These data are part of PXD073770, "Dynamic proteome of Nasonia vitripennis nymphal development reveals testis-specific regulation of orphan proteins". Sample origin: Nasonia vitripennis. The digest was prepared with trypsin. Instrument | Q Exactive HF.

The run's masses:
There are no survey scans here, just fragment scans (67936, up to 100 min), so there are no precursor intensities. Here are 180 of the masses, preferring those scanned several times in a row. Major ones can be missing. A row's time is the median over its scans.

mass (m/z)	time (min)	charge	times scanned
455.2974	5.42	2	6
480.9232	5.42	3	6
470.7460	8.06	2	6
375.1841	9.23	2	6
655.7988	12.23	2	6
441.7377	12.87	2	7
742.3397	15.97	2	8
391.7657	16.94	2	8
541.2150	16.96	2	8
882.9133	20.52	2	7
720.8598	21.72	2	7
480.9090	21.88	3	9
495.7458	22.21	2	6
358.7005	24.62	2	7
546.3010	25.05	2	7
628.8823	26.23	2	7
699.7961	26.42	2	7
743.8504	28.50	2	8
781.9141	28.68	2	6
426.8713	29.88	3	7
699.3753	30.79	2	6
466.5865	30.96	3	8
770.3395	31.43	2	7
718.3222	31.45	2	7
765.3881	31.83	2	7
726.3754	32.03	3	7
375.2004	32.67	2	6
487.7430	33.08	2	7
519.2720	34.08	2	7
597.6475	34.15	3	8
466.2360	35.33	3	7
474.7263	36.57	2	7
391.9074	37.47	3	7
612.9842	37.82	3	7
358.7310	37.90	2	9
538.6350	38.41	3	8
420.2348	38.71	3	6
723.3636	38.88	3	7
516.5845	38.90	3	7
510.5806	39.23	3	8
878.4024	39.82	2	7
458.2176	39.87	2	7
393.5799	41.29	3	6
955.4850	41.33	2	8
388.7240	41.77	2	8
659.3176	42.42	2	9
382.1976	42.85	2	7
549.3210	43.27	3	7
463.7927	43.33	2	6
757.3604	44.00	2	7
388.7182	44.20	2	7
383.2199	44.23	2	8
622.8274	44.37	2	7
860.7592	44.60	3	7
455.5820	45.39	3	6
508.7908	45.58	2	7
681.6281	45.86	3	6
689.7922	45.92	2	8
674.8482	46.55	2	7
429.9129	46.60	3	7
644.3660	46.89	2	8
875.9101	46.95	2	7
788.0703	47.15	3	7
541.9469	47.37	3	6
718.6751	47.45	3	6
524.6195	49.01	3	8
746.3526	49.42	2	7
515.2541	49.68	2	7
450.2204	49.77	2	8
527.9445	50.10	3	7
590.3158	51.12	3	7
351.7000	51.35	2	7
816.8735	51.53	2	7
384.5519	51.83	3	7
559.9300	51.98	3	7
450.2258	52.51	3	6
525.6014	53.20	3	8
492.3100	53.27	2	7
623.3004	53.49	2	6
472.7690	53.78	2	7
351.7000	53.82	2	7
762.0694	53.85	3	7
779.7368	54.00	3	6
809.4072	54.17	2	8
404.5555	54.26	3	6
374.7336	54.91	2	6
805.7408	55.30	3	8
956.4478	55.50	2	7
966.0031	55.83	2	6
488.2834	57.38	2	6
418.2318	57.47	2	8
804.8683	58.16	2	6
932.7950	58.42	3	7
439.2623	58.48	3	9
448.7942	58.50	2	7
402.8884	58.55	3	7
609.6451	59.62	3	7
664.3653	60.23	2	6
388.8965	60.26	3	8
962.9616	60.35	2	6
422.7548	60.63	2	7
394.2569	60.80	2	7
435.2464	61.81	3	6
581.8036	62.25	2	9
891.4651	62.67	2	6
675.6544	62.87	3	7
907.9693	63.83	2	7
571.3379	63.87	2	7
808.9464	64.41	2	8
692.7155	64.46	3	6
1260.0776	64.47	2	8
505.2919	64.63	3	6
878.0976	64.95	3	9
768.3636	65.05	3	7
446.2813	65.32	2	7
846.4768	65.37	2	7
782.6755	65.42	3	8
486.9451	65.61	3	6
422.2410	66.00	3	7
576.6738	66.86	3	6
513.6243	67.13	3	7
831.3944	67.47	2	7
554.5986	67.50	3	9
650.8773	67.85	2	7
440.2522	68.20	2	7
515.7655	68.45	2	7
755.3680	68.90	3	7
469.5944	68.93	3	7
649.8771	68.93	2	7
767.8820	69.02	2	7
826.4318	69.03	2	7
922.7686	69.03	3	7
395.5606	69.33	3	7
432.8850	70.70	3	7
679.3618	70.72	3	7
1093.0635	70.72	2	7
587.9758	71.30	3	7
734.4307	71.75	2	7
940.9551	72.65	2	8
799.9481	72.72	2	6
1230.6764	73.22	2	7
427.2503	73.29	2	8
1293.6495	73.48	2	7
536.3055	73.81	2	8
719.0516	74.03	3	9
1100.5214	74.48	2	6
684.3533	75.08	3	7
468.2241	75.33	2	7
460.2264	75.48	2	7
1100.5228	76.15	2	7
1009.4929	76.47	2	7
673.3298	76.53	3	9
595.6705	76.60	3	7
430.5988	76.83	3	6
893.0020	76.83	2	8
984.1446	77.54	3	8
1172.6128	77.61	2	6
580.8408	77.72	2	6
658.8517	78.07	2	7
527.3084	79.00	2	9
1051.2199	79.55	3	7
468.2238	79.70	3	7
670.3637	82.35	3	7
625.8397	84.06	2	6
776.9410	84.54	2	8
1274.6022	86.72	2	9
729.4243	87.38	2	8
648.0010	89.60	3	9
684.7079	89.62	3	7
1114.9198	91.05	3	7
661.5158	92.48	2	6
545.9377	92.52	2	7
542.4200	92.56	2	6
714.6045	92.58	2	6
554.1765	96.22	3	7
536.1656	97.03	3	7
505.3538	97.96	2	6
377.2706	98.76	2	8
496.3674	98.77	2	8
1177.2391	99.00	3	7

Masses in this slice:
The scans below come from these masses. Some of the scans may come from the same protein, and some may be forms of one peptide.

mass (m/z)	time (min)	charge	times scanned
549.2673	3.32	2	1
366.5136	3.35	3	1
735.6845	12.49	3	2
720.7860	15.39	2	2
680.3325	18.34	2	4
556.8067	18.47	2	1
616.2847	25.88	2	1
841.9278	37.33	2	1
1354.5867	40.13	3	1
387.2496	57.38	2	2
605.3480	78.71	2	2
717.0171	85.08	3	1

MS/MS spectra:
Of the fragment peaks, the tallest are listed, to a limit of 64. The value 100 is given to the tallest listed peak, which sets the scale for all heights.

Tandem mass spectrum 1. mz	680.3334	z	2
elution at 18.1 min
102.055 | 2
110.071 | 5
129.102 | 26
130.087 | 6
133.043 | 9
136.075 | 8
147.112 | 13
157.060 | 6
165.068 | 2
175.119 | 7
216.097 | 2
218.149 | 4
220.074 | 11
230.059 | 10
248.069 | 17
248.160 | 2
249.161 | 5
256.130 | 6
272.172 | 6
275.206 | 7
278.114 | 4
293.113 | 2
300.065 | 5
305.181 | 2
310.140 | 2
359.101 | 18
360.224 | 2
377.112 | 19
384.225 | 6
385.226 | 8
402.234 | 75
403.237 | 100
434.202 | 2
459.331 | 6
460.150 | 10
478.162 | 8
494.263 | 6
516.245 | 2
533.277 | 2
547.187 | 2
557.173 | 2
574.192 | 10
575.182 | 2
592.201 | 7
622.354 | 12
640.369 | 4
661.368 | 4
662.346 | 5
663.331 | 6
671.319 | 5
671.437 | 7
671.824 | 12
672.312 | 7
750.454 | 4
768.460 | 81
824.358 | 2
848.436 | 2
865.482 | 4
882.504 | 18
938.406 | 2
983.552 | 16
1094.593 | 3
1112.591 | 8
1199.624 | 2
Peptide call: C(cam)SETNPPDALKK 99%
Peak annotations: y1 +K (147.11), y2 +K (275.21), y4 +AL (459.33), y7 +PPD (768.46), y8 +N (882.50), y9 +T (983.55), y10 +E (1112.59), y11 +S (1199.62), b2 +C(cam)S (248.07), b3 +E (377.11), b4 +T (478.16), b5 +N (592.20), y1-H2O (129.10), y1-NH3 (130.09), y7-H2O (750.45), y8-NH3 (865.48), b2-H2O (230.06), b3-H2O (359.10), b4-H2O (460.15), b5-H2O (574.19), a1 (133.04), a2 (220.07), p-H2O++ (671.32), p-NH3++ (671.82), int(TN) (216.10), int(PPD) (310.14), int(PPDAL) (494.26), int(PPDALK) (622.35), E immonium (102.06)

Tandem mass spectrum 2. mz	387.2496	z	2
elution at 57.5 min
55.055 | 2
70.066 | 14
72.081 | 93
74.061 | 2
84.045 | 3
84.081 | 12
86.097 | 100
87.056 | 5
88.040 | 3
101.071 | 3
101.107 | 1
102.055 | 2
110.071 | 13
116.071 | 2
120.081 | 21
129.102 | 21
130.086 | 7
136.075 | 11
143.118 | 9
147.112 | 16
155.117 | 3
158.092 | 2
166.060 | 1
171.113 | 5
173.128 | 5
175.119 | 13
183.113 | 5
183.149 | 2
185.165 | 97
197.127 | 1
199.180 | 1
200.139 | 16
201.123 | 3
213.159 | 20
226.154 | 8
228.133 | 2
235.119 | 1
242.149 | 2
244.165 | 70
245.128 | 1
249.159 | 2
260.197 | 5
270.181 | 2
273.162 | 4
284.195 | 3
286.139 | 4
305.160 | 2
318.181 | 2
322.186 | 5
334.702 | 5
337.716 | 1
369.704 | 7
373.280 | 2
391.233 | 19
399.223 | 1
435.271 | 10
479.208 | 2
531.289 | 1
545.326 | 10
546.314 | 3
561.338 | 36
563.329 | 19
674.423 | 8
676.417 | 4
Peptide call: VLGIFPK 99%
Peak annotations: y1 +K (147.11), y2 +P (244.17), y3 +F (391.23), y5 +GI (561.34), y6 +L (674.42), y6++ (337.72), b2 +VL (213.16), b3 +G (270.18), y1-H2O (129.10), y1-NH3 (130.09), y2-H2O (226.15), a2 (185.17), int(LG-CO) (143.12), int(LG) (171.11), int(FP) (245.13), int(LGI) (284.20), int(GIF) (318.18), P immonium (70.07), V immonium (72.08), K-NH3 immonium (84.08), L/I immonium (86.10), K immonium (101.11), F immonium (120.08)

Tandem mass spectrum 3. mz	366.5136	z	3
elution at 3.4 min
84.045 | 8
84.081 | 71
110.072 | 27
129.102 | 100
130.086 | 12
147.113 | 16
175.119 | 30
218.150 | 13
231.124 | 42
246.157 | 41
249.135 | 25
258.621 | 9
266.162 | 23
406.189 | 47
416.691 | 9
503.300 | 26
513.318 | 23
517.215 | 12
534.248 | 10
Peptide call: KHPSNQC(cam)AR 99%
Peak annotations: y1 +R (175.12), y2 +A (246.16), y3 +C(cam) (406.19), y4 +Q (534.25), y7++ +PSN (416.69), b2 +KH (266.16), b2-NH3 (249.14), Q-NH3 immonium (84.05), K-NH3 immonium (84.08), H immonium (110.07)

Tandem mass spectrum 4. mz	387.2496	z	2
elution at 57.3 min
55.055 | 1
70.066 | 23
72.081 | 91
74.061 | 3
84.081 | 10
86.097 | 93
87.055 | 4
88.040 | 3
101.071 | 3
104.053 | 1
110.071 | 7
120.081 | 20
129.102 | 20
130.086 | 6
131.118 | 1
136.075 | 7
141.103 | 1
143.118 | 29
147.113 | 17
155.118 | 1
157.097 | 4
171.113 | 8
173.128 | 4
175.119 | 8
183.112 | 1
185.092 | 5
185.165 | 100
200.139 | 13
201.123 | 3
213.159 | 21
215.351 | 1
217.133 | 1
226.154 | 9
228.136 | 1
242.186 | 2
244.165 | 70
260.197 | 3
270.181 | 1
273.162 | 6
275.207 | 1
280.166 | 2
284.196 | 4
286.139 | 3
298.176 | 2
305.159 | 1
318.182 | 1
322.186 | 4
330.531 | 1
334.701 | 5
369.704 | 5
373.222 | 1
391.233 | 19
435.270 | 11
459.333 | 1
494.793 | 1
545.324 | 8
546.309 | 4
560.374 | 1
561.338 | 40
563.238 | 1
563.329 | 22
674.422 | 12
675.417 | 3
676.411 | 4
The same precursor as scan 2 and at about the same time. The peaks in common include that scan's b2, b3, y1, y2, y3, y5 and y6.
Peptide call: VLGIFPK 99%
Peak annotations: y1 +K (147.11), y2 +P (244.17), y3 +F (391.23), y5 +GI (561.34), y6 +L (674.42), b2 +VL (213.16), b3 +G (270.18), y1-H2O (129.10), y1-NH3 (130.09), y2-H2O (226.15), y3-H2O (373.22), a2 (185.17), a3 (242.19), int(LG-CO) (143.12), int(LG) (171.11), int(LGI) (284.20), int(GIF) (318.18), P immonium (70.07), V immonium (72.08), K-NH3 immonium (84.08), L/I immonium (86.10), F immonium (120.08)

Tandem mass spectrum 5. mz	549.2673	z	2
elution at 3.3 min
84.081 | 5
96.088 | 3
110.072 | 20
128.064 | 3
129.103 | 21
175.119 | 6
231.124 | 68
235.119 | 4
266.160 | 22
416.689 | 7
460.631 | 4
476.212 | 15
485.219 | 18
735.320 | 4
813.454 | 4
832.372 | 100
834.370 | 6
Same neutral mass as scan 3, in a different charge state and at about the same time. Shared peaks include scan 3's b2, y1 and y7++.
Peptide call: KHPSNQC(cam)AR 99%
Peak annotations: y1 +R (175.12), y6 (735.32), y7 +P (832.37), y7++ (416.69), y8++ +H (485.22), b2 +KH (266.16), y8-H2O++ (476.21), b7-H2O (834.37), int(HP) (235.12), K-NH3 immonium (84.08), H immonium (110.07)

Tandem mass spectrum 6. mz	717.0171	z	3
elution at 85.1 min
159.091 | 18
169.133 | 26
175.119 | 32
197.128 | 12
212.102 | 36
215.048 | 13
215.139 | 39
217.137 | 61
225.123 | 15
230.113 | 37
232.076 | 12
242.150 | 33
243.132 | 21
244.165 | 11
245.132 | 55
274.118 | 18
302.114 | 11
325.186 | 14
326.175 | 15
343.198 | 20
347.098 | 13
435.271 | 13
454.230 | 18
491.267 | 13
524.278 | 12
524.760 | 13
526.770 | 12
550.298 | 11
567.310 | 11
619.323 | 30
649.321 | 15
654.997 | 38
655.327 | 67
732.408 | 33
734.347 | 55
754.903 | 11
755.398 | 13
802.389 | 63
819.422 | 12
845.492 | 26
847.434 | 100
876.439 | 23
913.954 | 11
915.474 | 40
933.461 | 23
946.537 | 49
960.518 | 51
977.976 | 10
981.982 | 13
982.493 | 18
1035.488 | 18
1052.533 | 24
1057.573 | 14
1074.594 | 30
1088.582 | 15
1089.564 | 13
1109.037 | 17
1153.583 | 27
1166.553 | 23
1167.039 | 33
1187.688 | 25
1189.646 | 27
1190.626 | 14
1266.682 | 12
Peptide call: ADPNNEELLTHLFMSYVR 99%
Peak annotations: y1 +R (175.12), y4 +SYV (524.28), y5 +M (655.33), y6 +F (802.39), y7 +L (915.47), y8 +H (1052.53), y8++ (526.77), y9 +T (1153.58), y12++ +ELL (754.90), y13++ +E (819.42), y14++ +N (876.44), y15++ +N (933.46), y16++ +P (981.98), y16+++ (655.00), y12++ iso1 (755.40)

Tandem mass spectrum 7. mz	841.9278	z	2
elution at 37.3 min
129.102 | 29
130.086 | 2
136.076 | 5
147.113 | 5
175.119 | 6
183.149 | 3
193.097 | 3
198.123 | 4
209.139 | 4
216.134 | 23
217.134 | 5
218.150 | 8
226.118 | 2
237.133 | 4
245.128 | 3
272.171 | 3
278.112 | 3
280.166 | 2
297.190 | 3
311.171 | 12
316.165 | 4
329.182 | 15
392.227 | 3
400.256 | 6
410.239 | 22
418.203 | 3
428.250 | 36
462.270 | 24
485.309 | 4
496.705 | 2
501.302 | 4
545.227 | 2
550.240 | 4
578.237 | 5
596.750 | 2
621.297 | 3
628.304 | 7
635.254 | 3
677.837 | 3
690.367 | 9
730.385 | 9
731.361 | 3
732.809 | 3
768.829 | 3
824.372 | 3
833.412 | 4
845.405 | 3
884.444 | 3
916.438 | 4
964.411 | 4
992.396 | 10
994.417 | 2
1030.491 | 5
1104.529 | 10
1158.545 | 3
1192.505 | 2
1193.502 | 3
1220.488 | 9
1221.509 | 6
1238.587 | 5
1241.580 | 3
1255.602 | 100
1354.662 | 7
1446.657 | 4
Peptide call: (ac)-ASKVPQNADNVVNER 99%
Peak annotations: y1 +R (175.12), y3 +NE (418.20), y6 +NVV (730.39), y7 +D (845.41), y8 +A (916.44), y9 +N (1030.49), y10 +Q (1158.55), y11 +P (1255.60), y11++ (628.30), y12 +V (1354.66), y12++ (677.84), b3 +(ac)-ASK (329.18), b4 +V (428.25), y11-NH3 (1238.59), b3-H2O (311.17), b4-H2O (410.24), a4 (400.26), p-NH3++ (833.41), int(PQ-CO) (198.12), int(SK) (216.13), int(PQ) (226.12)

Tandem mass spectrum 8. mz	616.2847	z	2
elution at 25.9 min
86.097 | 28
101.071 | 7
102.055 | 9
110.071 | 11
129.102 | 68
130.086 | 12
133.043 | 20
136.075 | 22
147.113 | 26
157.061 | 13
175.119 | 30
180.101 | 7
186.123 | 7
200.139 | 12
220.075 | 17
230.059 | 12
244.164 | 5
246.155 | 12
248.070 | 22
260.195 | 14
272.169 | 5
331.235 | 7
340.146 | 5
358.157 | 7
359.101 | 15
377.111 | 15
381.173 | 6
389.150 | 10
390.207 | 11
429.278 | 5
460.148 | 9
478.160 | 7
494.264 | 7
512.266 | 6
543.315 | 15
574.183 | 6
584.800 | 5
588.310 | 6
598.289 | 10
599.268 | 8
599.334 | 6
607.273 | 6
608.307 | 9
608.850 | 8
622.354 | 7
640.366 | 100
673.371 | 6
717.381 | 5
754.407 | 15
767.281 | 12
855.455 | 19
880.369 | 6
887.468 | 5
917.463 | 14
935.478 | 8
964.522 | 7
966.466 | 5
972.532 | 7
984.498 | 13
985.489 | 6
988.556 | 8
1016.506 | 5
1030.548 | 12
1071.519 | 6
Compared with scan 1, the neutral mass is about 128.10 Da lighter. Shared peaks include scan 1's b2, b3, b4 and y1. Shifted by that mass: that scan's y4 to 331.24 (y3 here), y7 to 640.37 (y6 here), y8 to 754.41 (y7 here), y9 to 855.46 (y8 here), y10 to 984.50 (y9 here).
Peptide call: C(cam)SETNPPDALK 99%
Peak annotations: y1 +K (147.11), y2 +L (260.20), y3 +A (331.24), y5 +PD (543.32), y6 +P (640.37), y7 +N (754.41), y8 +T (855.46), y9 +E (984.50), y10 +S (1071.52), b2 +C(cam)S (248.07), b3 +E (377.11), b4 +T (478.16), y1-H2O (129.10), y1-NH3 (130.09), y6-H2O (622.35), b2-H2O (230.06), b3-H2O (359.10), b4-H2O (460.15), a1 (133.04), a2 (220.08), p-H2O++ (607.27), int(PPDA) (381.17), int(PPDAL) (494.26), L/I immonium (86.10), E immonium (102.06)

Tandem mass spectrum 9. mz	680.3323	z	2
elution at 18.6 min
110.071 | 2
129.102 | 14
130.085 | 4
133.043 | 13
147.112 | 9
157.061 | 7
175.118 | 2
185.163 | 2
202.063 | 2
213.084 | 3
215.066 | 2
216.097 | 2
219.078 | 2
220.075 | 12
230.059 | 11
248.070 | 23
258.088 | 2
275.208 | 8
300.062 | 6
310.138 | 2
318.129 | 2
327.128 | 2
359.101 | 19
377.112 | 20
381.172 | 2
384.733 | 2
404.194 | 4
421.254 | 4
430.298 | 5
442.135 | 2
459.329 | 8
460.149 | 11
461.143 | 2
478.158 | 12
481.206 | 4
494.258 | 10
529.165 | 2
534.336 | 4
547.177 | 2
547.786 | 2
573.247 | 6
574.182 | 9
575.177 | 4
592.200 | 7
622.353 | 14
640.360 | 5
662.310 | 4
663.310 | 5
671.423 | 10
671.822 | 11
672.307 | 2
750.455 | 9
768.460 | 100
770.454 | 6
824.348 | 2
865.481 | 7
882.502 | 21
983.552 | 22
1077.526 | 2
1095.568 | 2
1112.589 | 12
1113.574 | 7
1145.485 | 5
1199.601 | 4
The same precursor as scan 1. Shared peaks include that scan's b5, y1, y2, y4, y7, y8, y9 and y10.
Peptide call: C(cam)SETNPPDALKK 99%
Peak annotations: y1 +K (147.11), y2 +K (275.21), y4 +AL (459.33), y7 +PPD (768.46), y7++ (384.73), y8 +N (882.50), y9 +T (983.55), y10 +E (1112.59), b2 +C(cam)S (248.07), b3 +E (377.11), b4 +T (478.16), b5 +N (592.20), y1-H2O (129.10), y1-NH3 (130.09), y7-H2O (750.46), y8-NH3 (865.48), y10-NH3 (1095.57), b2-H2O (230.06), b3-H2O (359.10), b4-H2O (460.15), b5-NH3 (575.18), a1 (133.04), a2 (220.08), p-NH3++ (671.82), int(PD) (213.08), int(TN) (216.10), int(PPD) (310.14), int(SET) (318.13), int(PPDAL) (494.26), int(PPDALK) (622.35)

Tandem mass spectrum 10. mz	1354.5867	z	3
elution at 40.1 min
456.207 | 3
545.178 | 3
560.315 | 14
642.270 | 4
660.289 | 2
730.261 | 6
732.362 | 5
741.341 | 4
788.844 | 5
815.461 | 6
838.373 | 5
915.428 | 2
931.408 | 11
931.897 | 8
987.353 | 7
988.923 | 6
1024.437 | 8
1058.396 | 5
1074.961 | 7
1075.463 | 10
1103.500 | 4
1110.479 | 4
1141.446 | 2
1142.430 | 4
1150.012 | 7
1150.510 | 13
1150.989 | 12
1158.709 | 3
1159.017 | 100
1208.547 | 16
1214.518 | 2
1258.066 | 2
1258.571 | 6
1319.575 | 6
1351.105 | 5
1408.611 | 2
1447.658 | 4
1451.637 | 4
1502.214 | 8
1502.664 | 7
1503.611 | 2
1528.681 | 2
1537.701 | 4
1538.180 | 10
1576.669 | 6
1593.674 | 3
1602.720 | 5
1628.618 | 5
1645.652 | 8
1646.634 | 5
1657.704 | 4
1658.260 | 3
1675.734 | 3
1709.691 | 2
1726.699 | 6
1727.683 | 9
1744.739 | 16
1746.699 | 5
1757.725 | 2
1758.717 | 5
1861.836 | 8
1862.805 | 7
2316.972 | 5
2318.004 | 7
Peptide call: AGGEDDGQQEATSN(deam)GEVVPATADGEVEQSENQEGDQREK 75% or AGGEDDGQQEATSNGEVVPATADGEVEQSENQEGDQREK as its M+1 isotope 25%
Deamidation and a 13C precursor both add about 1 Da.
Peak annotations (first sequence): y4 (560.32), y6 +GD (732.36), y9 +NQE (1103.50), y11 +SE (1319.58), y11++ (660.29), y12 +Q (1447.66), y13 +E (1576.67), y13++ (788.84), y14 +V (1675.73), y14++ (838.37), y16 +GE (1861.84), y16++ (931.41), y17++ +D (988.92), y18++ +A (1024.44), y19++ +T (1074.96), y20++ +A (1110.48), y21 +P (2316.97), y21++ (1159.02), y22++ +V (1208.55), y23++ +V (1258.07), y25++ +GE (1351.11), y26++ +N(deam) (1408.61), y28++ +TS (1502.66), y29++ +A (1538.18), y30++ +E (1602.72), b6 (545.18), b8 +GQ (730.26), b10 +QE (987.35), b11 +A (1058.40), b17 (1646.63), y10-H2O (1214.52), y21-H2O++ (1150.01), y21-NH3++ (1150.51), y30-H2O++ (1593.67), y31-H2O++ (1657.70), b12-H2O (1141.45), b12-NH3 (1142.43), b17-H2O (1628.62), b18-H2O (1727.68), int(PATAD) (456.21), y19++ iso1 (1075.46), y23++ iso1 (1258.57)

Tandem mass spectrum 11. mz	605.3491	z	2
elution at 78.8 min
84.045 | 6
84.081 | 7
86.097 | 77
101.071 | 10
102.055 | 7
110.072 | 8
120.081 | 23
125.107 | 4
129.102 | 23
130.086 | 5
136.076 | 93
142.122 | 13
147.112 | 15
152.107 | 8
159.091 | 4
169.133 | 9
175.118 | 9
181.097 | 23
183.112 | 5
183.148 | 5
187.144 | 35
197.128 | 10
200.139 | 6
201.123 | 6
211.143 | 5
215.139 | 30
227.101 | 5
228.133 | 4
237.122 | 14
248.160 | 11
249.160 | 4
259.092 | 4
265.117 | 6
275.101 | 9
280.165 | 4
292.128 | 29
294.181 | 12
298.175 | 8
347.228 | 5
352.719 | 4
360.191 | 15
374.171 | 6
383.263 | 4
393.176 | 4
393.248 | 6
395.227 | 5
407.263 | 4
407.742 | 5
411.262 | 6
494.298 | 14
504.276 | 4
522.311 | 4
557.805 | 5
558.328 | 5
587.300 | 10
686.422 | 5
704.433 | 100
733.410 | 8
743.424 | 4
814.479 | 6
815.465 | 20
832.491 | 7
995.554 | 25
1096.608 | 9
Peptide call: LTYQPLSLFK 99%
Peak annotations: y1 +K (147.11), y2 +F (294.18), y3 +L (407.26), y4 +S (494.30), y6 +PL (704.43), y6++ (352.72), y7 +Q (832.49), y8 +Y (995.55), y9 +T (1096.61), b2 +LT (215.14), y1-H2O (129.10), y1-NH3 (130.09), y6-H2O (686.42), y7-H2O (814.48), y7-NH3 (815.47), y7-H2O++ (407.74), b2-H2O (197.13), b3-H2O (360.19), a2 (187.14), int(LS-H2O) (183.11), int(PL-CO) (183.15), int(LS) (201.12), int(PL) (211.14), int(TY-CO) (237.12), int(TY) (265.12), int(PLS-H2O) (280.17), int(YQ) (292.13), int(PLS) (298.18), int(TYQ) (393.18), int(PLSL) (411.26), int(PLSLF) (558.33), Q-NH3 immonium (84.05), K-NH3 immonium (84.08), L/I immonium (86.10), Q immonium (101.07), F immonium (120.08), Y immonium (136.08)

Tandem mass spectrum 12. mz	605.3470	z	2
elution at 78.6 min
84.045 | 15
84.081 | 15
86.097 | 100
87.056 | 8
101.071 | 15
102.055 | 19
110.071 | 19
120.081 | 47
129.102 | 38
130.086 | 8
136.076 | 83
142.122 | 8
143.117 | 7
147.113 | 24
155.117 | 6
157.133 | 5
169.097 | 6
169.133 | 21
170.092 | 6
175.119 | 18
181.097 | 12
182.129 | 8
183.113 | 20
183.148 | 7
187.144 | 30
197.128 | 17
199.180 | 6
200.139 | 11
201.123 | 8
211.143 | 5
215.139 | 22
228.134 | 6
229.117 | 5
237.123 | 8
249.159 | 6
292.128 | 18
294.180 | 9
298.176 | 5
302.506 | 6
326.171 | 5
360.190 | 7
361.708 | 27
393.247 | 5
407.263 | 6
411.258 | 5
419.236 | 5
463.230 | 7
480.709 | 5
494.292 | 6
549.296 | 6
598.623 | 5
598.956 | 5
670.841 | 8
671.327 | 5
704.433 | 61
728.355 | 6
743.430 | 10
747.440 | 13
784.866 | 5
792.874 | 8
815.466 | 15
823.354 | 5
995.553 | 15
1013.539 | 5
Same precursor as scan 11 and at about the same time. Shared peaks include scan 11's b2, y1, y2, y3, y4, y6 and y8.
Peptide call: LTYQPLSLFK 99%
Peak annotations: y1 +K (147.11), y2 +F (294.18), y3 +L (407.26), y4 +S (494.29), y6 +PL (704.43), y8 +YQ (995.55), b2 +LT (215.14), y1-H2O (129.10), y1-NH3 (130.09), y7-NH3 (815.47), b2-H2O (197.13), b3-H2O (360.19), a2 (187.14), int(LS-H2O) (183.11), int(PL-CO) (183.15), int(LS) (201.12), int(PL) (211.14), int(YQ) (292.13), int(PLS) (298.18), int(PLSL) (411.26), Q-NH3 immonium (84.05), K-NH3 immonium (84.08), L/I immonium (86.10), Q immonium (101.07), F immonium (120.08), Y immonium (136.08)

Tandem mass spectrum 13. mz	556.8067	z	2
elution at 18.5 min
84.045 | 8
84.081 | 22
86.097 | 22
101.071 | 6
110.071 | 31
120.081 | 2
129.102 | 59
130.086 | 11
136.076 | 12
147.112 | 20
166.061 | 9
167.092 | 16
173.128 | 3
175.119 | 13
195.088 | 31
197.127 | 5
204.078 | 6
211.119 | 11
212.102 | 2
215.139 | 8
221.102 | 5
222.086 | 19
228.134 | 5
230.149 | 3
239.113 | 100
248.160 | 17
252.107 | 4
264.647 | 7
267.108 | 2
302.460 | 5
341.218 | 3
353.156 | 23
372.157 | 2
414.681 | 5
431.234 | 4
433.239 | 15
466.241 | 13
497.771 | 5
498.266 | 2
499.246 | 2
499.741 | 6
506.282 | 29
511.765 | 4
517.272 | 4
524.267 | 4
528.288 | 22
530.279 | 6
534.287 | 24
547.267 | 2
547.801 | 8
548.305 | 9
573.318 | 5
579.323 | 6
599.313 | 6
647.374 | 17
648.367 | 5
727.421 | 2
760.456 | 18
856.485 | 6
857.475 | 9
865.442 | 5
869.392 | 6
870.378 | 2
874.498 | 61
Peptide call: THNLLTGQTK 99%
Peak annotations: y1 +K (147.11), y2 +T (248.16), y4 +GQ (433.24), y5 +T (534.29), y6 +L (647.37), y7 +L (760.46), y8 +N (874.50), y9++ +H (506.28), b2 +TH (239.11), b3 +N (353.16), b4 +L (466.24), b5 +L (579.32), y1-H2O (129.10), y1-NH3 (130.09), y2-H2O (230.15), y8-H2O (856.49), y8-NH3 (857.48), y9-NH3++ (497.77), b2-H2O (221.10), a2 (211.12), p-H2O++ (547.80), int(LT-H2O) (197.13), int(LT) (215.14), int(NL) (228.13), int(HN) (252.11), int(NLL) (341.22), Q-NH3 immonium (84.05), K-NH3 immonium (84.08), L/I immonium (86.10), Q immonium (101.07), H immonium (110.07), p-H2O++ iso1 (548.31)

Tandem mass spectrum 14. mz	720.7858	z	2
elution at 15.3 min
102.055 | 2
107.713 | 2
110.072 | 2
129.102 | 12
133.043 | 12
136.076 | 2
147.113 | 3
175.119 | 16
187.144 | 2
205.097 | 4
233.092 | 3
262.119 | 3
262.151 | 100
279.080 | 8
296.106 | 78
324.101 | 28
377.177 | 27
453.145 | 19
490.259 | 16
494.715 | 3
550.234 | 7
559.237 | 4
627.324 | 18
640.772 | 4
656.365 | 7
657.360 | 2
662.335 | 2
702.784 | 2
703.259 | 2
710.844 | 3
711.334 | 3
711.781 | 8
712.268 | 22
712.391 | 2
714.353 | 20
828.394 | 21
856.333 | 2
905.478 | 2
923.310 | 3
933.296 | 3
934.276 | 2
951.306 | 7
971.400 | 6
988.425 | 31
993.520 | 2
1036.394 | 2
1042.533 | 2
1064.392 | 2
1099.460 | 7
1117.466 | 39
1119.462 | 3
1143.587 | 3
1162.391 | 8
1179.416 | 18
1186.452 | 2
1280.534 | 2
Peptide call: C(cam)YEC(cam)NSHIDSR 99%
Peak annotations: y1 +R (175.12), y2 +S (262.15), y3 +D (377.18), y4 +I (490.26), y5 +H (627.32), y6 +S (714.35), y7 +N (828.39), y8 +C(cam) (988.43), y8++ (494.72), y9 +E (1117.47), y9++ (559.24), y10 +Y (1280.53), y10++ (640.77), b2 +C(cam)Y (324.10), b3 +E (453.15), b7 (951.31), b8 +I (1064.39), b9 +D (1179.42), y8-NH3 (971.40), y9-H2O (1099.46), y9-H2O++ (550.23), b7-H2O (933.30), b7-NH3 (934.28), b9-NH3 (1162.39), a1 (133.04), a2 (296.11), a7 (923.31), a8 (1036.39), p-H2O++ (711.78), p-NH3++ (712.27), E immonium (102.06), H immonium (110.07), Y immonium (136.08)

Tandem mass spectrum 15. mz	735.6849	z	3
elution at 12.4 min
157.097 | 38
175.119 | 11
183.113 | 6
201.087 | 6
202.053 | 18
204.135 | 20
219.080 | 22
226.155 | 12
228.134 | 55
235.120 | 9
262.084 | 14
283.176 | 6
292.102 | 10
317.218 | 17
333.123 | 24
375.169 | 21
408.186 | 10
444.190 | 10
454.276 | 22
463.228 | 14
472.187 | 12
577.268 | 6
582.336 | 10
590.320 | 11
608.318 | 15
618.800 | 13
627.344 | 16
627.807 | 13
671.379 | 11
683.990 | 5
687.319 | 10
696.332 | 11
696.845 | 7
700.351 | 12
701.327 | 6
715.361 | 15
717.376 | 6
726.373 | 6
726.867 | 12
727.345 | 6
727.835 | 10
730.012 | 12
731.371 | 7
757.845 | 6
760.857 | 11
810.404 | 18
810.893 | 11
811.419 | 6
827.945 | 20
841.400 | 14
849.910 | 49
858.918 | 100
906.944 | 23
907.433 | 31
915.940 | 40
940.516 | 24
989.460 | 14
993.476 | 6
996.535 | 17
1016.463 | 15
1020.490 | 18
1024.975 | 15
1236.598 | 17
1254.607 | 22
Peptide call: no reliable match

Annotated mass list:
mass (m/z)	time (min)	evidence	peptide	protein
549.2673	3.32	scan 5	KHPSNQC(cam)AR	N-terminal acetyltransferase B complex subunit MDM20 homolog (A0A7M7LJT1)
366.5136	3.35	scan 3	KHPSNQC(cam)AR	N-terminal acetyltransferase B complex subunit MDM20 homolog (A0A7M7LJT1)
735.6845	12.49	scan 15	unassigned	-
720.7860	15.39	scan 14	C(cam)YEC(cam)NSHIDSR	Protein sleepless (A0A7M6UV42)
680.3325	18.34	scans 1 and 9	C(cam)SETNPPDALKK	Protein sleepless (A0A7M6UV42)
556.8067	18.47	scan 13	THNLLTGQTK	Cleft lip and palate associated transmembrane protein (A0A7M7G3N2)
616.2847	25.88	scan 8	C(cam)SETNPPDALK	Protein sleepless (A0A7M6UV42)
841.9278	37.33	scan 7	(ac)-ASKVPQNADNVVNER	N-terminal acetyltransferase B complex subunit MDM20 homolog (A0A7M7LJT1)
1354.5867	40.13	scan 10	AGGEDDGQQEATSN(deam)GEVVPATADGEVEQSENQEGDQREK (uncertain)	Cleft lip and palate associated transmembrane protein (A0A7M7G3N2)
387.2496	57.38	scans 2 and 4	VLGIFPK	Cleft lip and palate associated transmembrane protein (A0A7M7G3N2)
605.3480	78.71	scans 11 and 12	LTYQPLSLFK	Cleft lip and palate associated transmembrane protein (A0A7M7G3N2)
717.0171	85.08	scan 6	ADPNNEELLTHLFMSYVR	N-terminal acetyltransferase B complex subunit MDM20 homolog (A0A7M7LJT1)

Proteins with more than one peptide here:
- Scans 1, 8, 9 and 14: 3 peptides of Protein sleepless (A0A7M6UV42). These scans cover residues 25-47 of its 143 residues.
- Scans 2, 4, 10, 11, 12 and 13: 4 peptides of Cleft lip and palate associated transmembrane protein (100117943, A0A7M7G3N2). These scans cover residues 2-40, 205-214, 301-310 and 445-451 of its 627 residues.
- Scans 3, 5, 6 and 7: 3 peptides of N-terminal acetyltransferase B complex subunit MDM20 homolog (A0A7M7LJT1). These scans cover residues 2-16, 43-51 and 111-128 of its 907 residues.